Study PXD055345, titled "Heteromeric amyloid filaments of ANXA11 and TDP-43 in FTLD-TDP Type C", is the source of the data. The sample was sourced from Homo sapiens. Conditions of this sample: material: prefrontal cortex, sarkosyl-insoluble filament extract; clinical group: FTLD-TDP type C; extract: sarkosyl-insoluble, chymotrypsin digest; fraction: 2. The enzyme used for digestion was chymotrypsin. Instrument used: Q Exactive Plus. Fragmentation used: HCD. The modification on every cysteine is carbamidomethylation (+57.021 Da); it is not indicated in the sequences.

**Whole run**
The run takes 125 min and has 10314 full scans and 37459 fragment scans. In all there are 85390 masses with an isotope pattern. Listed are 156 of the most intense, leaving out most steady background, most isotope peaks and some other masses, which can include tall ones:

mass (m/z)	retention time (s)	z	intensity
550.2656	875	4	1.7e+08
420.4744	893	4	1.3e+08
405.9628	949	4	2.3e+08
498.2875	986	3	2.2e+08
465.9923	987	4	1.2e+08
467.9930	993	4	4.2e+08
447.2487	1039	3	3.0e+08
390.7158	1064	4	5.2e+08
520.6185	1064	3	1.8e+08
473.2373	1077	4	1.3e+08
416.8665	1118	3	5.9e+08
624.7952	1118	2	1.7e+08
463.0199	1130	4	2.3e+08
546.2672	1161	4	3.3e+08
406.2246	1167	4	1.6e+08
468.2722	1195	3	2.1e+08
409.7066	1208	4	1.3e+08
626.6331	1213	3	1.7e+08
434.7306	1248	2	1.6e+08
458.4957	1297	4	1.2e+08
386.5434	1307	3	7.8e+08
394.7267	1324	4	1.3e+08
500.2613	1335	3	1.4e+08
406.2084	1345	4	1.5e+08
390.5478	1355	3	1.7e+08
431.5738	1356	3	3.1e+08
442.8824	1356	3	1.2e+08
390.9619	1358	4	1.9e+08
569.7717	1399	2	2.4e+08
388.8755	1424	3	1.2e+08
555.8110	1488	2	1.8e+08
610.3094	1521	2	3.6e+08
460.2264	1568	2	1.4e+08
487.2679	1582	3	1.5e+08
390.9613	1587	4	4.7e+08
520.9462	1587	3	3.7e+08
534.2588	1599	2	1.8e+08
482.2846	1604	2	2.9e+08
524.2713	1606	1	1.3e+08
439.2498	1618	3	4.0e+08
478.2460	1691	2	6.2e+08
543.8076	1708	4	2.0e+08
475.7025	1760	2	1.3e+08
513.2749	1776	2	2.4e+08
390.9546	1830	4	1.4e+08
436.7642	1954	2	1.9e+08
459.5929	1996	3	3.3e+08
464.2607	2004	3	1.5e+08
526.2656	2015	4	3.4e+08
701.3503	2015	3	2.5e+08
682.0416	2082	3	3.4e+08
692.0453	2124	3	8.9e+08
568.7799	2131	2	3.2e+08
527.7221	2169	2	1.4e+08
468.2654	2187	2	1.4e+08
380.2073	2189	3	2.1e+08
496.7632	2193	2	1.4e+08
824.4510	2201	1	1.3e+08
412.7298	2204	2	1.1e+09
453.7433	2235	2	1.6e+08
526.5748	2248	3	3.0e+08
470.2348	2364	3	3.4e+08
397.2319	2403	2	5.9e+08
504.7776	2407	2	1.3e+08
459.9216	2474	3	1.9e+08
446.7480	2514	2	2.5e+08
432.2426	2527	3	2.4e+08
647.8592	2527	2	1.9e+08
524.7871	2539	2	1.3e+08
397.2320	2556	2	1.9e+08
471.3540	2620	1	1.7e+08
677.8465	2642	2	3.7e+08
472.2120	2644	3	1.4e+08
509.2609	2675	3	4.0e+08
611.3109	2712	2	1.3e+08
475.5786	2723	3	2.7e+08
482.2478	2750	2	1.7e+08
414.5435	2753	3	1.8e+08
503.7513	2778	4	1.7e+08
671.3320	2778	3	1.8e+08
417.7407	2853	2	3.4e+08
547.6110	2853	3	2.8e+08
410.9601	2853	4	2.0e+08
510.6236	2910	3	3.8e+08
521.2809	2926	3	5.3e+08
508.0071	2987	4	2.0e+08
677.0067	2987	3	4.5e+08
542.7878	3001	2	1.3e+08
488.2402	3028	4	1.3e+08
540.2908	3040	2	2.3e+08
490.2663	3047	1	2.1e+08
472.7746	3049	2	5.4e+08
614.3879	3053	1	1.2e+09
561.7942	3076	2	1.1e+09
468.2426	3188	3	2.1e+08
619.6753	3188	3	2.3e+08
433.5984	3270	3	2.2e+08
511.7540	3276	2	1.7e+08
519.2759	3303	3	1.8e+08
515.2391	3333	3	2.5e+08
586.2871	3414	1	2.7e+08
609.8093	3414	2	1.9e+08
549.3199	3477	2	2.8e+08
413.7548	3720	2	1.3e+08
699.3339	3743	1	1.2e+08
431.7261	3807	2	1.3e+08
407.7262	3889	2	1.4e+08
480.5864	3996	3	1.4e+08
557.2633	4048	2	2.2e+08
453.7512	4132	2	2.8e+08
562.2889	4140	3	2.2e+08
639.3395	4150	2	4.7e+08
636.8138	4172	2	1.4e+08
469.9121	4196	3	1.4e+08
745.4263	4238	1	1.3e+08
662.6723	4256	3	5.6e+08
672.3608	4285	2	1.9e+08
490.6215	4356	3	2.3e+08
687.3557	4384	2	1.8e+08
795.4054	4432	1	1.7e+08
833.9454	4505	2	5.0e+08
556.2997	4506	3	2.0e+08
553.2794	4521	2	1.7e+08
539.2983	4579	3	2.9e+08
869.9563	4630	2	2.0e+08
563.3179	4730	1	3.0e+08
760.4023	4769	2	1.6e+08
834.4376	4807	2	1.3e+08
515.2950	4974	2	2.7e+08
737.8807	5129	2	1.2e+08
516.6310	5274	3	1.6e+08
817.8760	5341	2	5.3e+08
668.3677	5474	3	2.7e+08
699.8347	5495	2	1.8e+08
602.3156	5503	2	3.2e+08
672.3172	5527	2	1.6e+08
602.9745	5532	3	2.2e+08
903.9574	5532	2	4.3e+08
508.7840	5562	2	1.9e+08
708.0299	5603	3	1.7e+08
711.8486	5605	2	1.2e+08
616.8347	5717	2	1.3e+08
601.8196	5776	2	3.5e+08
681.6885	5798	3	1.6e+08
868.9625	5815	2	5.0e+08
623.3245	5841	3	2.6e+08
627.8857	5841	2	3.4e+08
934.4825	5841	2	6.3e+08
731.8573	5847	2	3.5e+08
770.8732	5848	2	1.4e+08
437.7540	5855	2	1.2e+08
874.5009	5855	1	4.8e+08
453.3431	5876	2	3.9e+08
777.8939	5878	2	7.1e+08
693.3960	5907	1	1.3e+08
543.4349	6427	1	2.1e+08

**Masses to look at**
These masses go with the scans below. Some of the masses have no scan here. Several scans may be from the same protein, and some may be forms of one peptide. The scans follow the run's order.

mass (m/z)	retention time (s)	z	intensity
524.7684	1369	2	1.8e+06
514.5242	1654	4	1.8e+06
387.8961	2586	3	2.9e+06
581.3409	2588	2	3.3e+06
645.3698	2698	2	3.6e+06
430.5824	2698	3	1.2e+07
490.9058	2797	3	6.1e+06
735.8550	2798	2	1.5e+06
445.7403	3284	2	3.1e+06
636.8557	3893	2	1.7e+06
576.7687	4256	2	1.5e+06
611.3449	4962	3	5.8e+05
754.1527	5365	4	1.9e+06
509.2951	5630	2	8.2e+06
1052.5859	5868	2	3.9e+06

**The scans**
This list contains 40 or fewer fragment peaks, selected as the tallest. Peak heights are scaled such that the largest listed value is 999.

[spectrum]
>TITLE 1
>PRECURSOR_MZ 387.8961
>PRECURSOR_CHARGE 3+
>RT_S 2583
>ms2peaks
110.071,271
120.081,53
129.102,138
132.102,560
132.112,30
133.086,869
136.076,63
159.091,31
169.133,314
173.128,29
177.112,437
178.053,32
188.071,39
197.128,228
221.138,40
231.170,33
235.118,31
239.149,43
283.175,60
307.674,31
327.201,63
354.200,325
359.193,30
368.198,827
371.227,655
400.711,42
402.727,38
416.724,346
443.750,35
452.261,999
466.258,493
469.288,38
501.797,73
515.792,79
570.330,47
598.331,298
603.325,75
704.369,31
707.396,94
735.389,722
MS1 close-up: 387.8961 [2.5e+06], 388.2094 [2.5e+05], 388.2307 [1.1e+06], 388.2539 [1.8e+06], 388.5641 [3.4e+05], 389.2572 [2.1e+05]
Interpreted peaks: y1 +L = 132.10; y2 +V = 231.17; b4 = 469.29; b5 +E = 598.33; b6 +H = 735.39; b6++ = 368.20; b7++ +P = 416.72; b8++ +V = 466.26; b9++ +V = 515.79; b4-NH3 = 452.26; b6-H2O++ = 359.19; a6 = 707.40; int(PV-CO) = 169.13; int(PV) = 197.13; int(HP) = 235.12; immonium H = 110.07
Top hit: RAIQEHPVVL
Chance of being right: 99%

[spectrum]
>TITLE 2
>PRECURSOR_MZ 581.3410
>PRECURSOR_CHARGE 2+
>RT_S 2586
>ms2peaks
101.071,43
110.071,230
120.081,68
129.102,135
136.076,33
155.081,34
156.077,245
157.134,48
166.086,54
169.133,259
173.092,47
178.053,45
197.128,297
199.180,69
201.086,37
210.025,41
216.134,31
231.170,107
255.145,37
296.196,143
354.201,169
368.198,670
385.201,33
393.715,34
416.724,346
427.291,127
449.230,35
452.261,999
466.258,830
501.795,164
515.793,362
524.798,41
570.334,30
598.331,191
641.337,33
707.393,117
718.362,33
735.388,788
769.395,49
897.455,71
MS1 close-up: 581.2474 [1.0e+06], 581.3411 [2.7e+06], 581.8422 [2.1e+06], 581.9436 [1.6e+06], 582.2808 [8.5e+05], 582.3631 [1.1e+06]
Same neutral mass as scan 1, in a different charge state and at about the same time. The peaks in common include scan 1's b5, b6, b6++, b7++, b8++, b9++ and y2.
Interpreted peaks: y2 +VL = 231.17; y4 +PV = 427.29; b5 = 598.33; b6 +H = 735.39; b6++ = 368.20; b7++ +P = 416.72; b8++ +V = 466.26; b9++ +V = 515.79; b4-NH3 = 452.26; b6-NH3 = 718.36; a5 = 570.33; a6 = 707.39; int(PV-CO) = 169.13; int(PV) = 197.13; int(PVV) = 296.20; immonium Q = 101.07; immonium H = 110.07
Top hit: RAIQEHPVVL
Chance of being right: 99%

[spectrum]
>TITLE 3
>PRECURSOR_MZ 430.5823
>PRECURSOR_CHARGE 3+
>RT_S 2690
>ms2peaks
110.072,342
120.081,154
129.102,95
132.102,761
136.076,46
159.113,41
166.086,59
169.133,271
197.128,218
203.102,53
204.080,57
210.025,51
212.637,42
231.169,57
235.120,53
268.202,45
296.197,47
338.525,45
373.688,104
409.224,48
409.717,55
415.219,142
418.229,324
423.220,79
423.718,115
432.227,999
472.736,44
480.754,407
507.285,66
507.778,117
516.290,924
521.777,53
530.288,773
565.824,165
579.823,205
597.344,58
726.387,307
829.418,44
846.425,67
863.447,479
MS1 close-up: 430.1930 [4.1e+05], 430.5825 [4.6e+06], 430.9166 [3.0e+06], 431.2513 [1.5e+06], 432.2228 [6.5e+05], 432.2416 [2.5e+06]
Relative to scan 2, this peptide measures about 128.06 Da heavier. Shared peaks include scan 2's y2. Moved by the same mass, divided by the ion's charge: that scan's b5 to 726.39 (b6 here), b6 to 863.45 (b7 here), b6++ to 432.23 (b7++ here), b7++ to 480.75 (b8++ here), b8++ to 530.29 (b9++ here).
Interpreted peaks: y1 +L = 132.10; y2 +V = 231.17; b5 = 597.34; b6 +E = 726.39; b7 +H = 863.45; b7++ = 432.23; b8++ +P = 480.75; b9++ +V = 530.29; b10++ +V = 579.82; b7-NH3 = 846.43; b7-H2O++ = 423.22; b7-NH3++ = 423.72; b9-NH3++ = 521.78; int(PV-CO) = 169.13; int(PV) = 197.13; int(HP) = 235.12; int(PVV) = 296.20; immonium H = 110.07
Top hit: QRAIQEHPVVL
Chance of being right: 99%

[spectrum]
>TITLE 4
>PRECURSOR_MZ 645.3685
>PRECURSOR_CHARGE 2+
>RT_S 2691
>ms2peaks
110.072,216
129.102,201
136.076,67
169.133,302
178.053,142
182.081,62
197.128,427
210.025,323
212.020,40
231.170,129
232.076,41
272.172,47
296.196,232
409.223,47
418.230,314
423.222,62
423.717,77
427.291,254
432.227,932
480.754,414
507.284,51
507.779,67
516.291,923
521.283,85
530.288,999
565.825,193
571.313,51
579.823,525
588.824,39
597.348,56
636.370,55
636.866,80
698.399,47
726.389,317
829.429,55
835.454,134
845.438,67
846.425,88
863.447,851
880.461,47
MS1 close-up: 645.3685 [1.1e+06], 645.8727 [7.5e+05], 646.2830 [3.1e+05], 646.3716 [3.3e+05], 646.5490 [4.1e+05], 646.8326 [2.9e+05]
The same neutral mass as scan 3, in a different charge state and at about the same time. Recurring here: scan 3's b5, b6, b7, b7++, b8++, b9++, b10++ and y2.
Interpreted peaks: y2 +VL = 231.17; y4 +PV = 427.29; b5 = 597.35; b6 +E = 726.39; b7 +H = 863.45; b7++ = 432.23; b8++ +P = 480.75; b9++ +V = 530.29; b10++ +V = 579.82; b7-H2O = 845.44; b7-NH3 = 846.43; b7-H2O++ = 423.22; b7-NH3++ = 423.72; b9-H2O++ = 521.28; b10-NH3++ = 571.31; a6 = 698.40; a7 = 835.45; p-H2O++ = 636.37; int(PV-CO) = 169.13; int(PV) = 197.13; int(PVV) = 296.20; immonium H = 110.07; p-H2O++ iso1 = 636.87
Top hit: QRAIQEHPVVL
Chance of being right: 99%

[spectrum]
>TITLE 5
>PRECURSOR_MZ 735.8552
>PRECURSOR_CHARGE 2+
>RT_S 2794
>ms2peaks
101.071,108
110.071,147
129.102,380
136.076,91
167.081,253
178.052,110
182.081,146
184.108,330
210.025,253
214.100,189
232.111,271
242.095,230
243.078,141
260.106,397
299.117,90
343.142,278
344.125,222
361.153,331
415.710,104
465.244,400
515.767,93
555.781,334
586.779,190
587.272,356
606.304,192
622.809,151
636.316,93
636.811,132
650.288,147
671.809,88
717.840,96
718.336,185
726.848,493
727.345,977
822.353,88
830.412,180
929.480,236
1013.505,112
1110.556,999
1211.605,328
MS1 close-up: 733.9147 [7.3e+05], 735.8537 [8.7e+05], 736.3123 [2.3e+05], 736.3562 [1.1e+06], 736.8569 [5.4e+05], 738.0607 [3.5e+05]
Interpreted peaks: y1 +Y = 182.08; y8 = 1013.51; y9 +P = 1110.56; y9++ = 555.78; y10 +T = 1211.61; y10++ = 606.30; b2 +QM = 260.11; b3 +T = 361.15; b2-H2O = 242.10; b2-NH3 = 243.08; b3-H2O = 343.14; b3-NH3 = 344.13; b10-H2O++ = 586.78; b10-NH3++ = 587.27; b11-H2O++ = 636.32; a1 = 101.07; a2 = 232.11; p-H2O++ = 726.85; p-NH3++ = 727.35; immonium Y = 136.08
Top hit: QMTPGFRKEDVY
Chance of being right: 90%

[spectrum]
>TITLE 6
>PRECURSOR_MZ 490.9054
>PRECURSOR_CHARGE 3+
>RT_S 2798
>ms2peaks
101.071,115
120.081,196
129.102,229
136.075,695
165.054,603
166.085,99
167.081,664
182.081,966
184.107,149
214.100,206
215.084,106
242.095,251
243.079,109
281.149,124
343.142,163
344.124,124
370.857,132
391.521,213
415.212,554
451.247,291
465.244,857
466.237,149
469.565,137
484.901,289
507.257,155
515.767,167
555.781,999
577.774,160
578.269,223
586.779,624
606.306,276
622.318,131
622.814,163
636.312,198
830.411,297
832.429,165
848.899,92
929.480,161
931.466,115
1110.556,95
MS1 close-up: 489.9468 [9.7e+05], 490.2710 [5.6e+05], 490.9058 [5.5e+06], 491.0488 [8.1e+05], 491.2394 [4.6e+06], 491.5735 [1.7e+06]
Same neutral mass as scan 5, at another charge and at about the same time. Shared peaks include that scan's y1, y9, y9++ and y10++.
Interpreted peaks: y1 +Y = 182.08; y2 +V = 281.15; y8++ = 507.26; y9 +P = 1110.56; y9++ = 555.78; y9+++ = 370.86; y10++ +T = 606.31; b2-H2O = 242.10; b2-NH3 = 243.08; b3-H2O = 343.14; b3-NH3 = 344.12; b10-H2O++ = 586.78; b11-H2O++ = 636.31; a1 = 101.07; p-H2O+++ = 484.90; immonium F = 120.08; immonium Y = 136.08
Top hit: QMTPGFRKEDVY
Chance of being right: 90%

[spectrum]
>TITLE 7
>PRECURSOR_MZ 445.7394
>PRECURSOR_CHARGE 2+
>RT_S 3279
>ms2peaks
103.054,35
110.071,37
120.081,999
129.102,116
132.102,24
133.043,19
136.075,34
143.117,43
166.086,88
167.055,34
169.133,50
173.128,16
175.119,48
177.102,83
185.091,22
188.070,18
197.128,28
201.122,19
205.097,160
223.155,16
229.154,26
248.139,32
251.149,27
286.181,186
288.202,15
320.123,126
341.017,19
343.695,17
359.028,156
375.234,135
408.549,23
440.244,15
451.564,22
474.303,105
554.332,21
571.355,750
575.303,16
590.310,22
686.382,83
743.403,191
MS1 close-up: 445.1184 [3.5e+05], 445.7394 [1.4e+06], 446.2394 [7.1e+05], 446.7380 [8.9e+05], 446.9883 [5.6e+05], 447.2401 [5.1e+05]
Interpreted peaks: y1 +R = 175.12; y2 +L = 288.20; y3 +S = 375.23; y4 +V = 474.30; y5 +P = 571.36; y5++ = 286.18; y6 +D = 686.38; y6++ = 343.70; y7 +G = 743.40; b2 +FG = 205.10; b3 +D = 320.12; y5-NH3 = 554.33; a2 = 177.10; int(PV-CO) = 169.13; int(SL-CO) = 173.13; int(PV) = 197.13; int(SL) = 201.12; immonium F = 120.08
Top hit: FGDPVSLR
Chance of being right: 99%

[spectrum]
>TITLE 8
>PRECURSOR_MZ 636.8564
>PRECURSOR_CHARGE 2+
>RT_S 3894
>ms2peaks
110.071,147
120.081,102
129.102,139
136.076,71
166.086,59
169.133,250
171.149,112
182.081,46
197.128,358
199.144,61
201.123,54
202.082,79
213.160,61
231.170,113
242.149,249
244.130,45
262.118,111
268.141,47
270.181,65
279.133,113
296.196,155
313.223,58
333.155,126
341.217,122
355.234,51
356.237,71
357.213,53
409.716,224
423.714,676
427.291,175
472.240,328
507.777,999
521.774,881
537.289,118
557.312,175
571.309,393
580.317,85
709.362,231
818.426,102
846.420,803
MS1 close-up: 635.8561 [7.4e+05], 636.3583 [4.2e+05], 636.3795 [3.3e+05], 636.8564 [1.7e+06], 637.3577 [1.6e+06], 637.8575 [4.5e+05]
Relative to scan 4, the neutral mass is about 17.02 Da lighter. Recurring here: scan 4's y2 and y4. Shifted by that mass, divided by the ion's charge: that scan's b5 to 580.32, b6 to 709.36, b7 to 846.42, b7++ to 423.71, b8++ to 472.24.
Interpreted peaks: y2 +VL = 231.17; y4 +PV = 427.29; b2 +[Gln->pyro-Glu]-QR = 268.14; b5 +AIQ = 580.32; b6 +E = 709.36; b7 +H = 846.42; b7++ = 423.71; b8++ +P = 472.24; b9++ +V = 521.77; b10++ +V = 571.31; y2-H2O = 213.16; a7 = 818.43; int(PV-CO) = 169.13; int(VV-CO) = 171.15; int(PV) = 197.13; int(VV) = 199.14; int(IQ) = 242.15; int(PVV) = 296.20; immonium H = 110.07
Top hit: [Gln->pyro-Glu]-QRAIQEHPVVL
Chance of being right: 99%

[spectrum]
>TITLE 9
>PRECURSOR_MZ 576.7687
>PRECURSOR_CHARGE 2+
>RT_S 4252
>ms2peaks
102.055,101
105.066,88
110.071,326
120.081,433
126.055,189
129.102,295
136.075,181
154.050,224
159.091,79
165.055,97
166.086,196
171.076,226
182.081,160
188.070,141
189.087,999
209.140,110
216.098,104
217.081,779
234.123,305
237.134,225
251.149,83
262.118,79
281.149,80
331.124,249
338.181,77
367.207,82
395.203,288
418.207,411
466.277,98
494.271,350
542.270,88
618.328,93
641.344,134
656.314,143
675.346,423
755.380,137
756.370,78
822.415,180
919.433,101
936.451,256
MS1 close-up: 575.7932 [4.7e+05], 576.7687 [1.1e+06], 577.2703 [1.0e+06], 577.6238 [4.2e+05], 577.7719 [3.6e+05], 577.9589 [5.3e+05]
Interpreted peaks: y1 +Y = 182.08; y2 +V = 281.15; y3 +H = 418.21; y5 +SI = 618.33; y6 +G = 675.35; y7 +F = 822.42; y8 +N = 936.45; b2 +SE = 217.08; b3 +N = 331.12; y8-NH3 = 919.43; a2 = 189.09; int(HV-CO) = 209.14; int(NF-CO) = 234.12; int(HV) = 237.13; int(IH) = 251.15; int(NF) = 262.12; int(SIH) = 338.18; int(GSIH) = 395.20; immonium E = 102.06; immonium H = 110.07; immonium F = 120.08; immonium Y = 136.08
Top hit: SENFGSIHVY
Chance of being right: 99%

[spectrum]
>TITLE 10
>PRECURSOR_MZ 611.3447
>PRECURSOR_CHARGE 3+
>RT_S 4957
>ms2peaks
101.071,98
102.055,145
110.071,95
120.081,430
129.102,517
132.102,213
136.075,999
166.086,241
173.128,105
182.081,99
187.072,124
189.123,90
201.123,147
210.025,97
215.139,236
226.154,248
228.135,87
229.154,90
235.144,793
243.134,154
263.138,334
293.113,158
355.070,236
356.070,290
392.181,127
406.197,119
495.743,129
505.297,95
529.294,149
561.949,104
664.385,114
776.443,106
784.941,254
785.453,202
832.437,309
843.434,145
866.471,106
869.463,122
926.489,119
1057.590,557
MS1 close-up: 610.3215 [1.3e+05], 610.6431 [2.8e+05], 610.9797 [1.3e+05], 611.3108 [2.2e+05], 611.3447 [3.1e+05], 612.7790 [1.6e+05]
Interpreted peaks: y1 +L = 132.10; y2 +G = 189.12; y8 = 832.44; y10 +PK = 1057.59; y10++ = 529.29; y15++ = 784.94; y16++ +Y = 866.47; b2 +VY = 263.14; b3 +E = 392.18; y15-NH3++ = 776.44; a2 = 235.14; int(EL-CO) = 215.14; int(PK) = 226.15; int(EL) = 243.13; int(YE) = 293.11; int(YEL) = 406.20; immonium E = 102.06; immonium Y = 136.08
Top hit: VYELLGVPKPKESTTGL via the M+1 peak
Chance of being right: 90%

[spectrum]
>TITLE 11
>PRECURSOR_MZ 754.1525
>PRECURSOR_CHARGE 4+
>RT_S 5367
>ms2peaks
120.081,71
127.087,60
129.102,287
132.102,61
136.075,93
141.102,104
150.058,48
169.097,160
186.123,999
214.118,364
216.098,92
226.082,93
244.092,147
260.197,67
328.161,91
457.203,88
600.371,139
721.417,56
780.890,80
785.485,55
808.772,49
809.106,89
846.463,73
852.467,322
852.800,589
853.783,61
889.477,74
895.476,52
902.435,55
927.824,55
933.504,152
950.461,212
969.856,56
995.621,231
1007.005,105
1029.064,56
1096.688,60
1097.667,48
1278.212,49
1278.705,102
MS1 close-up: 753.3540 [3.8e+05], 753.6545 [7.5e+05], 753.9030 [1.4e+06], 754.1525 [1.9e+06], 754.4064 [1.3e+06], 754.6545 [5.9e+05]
Interpreted peaks: y1 +L = 132.10; y2 +K = 260.20; y6 = 600.37; y8 +GK = 785.49; y10 +PI = 995.62; y11 +T = 1096.69; y14++ +GCK = 721.42; y19++ = 1029.06; y24++ = 1278.21; y24+++ = 852.47; y25+++ +E = 895.48; y26+++ +N = 933.50; b2 +NV = 214.12; b3 +N = 328.16; b4 +E = 457.20; a2 = 186.12; int(PA-CO) = 141.10; int(PA) = 169.10; int(NE-CO) = 216.10; int(NE-H2O) = 226.08; int(NE) = 244.09; y24+++ iso1 = 852.80; y24++ iso1 = 1278.71
Top hit: NVNEPATTKLEEMLGCKTPIGKPATAKL via the M+2 peak
Chance of being right: 90%

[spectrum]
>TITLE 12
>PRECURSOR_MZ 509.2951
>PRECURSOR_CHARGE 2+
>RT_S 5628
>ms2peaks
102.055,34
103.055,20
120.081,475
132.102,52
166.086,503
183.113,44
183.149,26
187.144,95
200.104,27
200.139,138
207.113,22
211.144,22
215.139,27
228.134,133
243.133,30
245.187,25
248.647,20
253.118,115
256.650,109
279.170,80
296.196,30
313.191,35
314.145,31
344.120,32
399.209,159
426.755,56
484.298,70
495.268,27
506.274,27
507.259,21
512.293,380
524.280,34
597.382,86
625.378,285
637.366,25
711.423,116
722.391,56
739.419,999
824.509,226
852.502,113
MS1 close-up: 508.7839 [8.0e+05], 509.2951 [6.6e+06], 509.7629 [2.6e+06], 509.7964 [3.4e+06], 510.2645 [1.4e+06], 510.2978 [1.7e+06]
Interpreted peaks: y1 +F = 166.09; y2 +I = 279.17; b3 +RNQ = 399.21; b4 +L = 512.29; b4++ = 256.65; b5 +L = 625.38; b5++ = 313.19; b6 +N = 739.42; b7 +I = 852.50; b7++ = 426.76; b4-NH3 = 495.27; b6-NH3 = 722.39; a4 = 484.30; a5 = 597.38; a6 = 711.42; a7 = 824.51; int(LN-CO) = 200.14; int(LN) = 228.13; immonium F = 120.08
Top hit: RNQLLNIF
Chance of being right: 98%

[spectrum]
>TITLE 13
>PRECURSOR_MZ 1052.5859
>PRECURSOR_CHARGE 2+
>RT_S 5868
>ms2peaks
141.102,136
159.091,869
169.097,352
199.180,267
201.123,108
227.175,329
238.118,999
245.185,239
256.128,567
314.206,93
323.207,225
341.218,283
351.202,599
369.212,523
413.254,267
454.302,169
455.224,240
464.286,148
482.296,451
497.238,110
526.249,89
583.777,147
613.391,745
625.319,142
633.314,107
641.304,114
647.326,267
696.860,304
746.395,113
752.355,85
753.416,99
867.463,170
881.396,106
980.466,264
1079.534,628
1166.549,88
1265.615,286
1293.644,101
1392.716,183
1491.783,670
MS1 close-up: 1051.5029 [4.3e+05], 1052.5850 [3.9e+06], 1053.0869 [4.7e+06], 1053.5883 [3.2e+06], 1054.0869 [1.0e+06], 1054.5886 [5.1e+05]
Interpreted peaks: y2 +LL = 245.19; y6 = 613.39; b2 +LI = 227.18; b3 +W = 413.25; b7 = 867.46; b11 = 1293.64; b11++ = 647.33; b12 +V = 1392.72; b12++ = 696.86; b13 +V = 1491.78; b13++ = 746.40; a2 = 199.18; int(PAS-H2O) = 238.12; int(PAS) = 256.13; int(SIL) = 314.21; int(PASI) = 369.21; int(PDNK) = 455.22; int(PASIL) = 482.30; int(PAEEV) = 526.25; int(PAEEVV) = 625.32; immonium W = 159.09
Top hit: LIWPDNKPAEEVVPASILL
Chance of being right: 90%

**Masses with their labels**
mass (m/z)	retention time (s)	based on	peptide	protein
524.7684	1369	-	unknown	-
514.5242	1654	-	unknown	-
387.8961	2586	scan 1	RAIQEHPVVL	GNPAT
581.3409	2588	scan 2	RAIQEHPVVL	GNPAT
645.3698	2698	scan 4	QRAIQEHPVVL	GNPAT
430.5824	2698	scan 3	QRAIQEHPVVL	GNPAT
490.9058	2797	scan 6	QMTPGFRKEDVY	GNPAT
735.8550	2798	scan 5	QMTPGFRKEDVY	GNPAT
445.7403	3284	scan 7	FGDPVSLR	GNPAT
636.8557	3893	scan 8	[Gln->pyro-Glu]-QRAIQEHPVVL	GNPAT
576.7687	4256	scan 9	SENFGSIHVY	GNPAT
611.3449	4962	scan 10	VYELLGVPKPKESTTGL via the M+1 peak	GNPAT
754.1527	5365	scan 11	NVNEPATTKLEEMLGCKTPIGKPATAKL via the M+2 peak	GNPAT
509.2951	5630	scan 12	RNQLLNIF	GNPAT
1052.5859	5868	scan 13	LIWPDNKPAEEVVPASILL	GNPAT

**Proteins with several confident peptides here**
- Scans 1, 2, 3, 4, 5, 6, 7, 8, 9, 10, 11, 12 and 13: 9 peptides of Dihydroxyacetone phosphate acyltransferase (GNPAT, O15228). These scans cover residues 148-158, 294-310, 318-335, 423-441, 482-489, 500-511 and 653-680 of its 680 residues.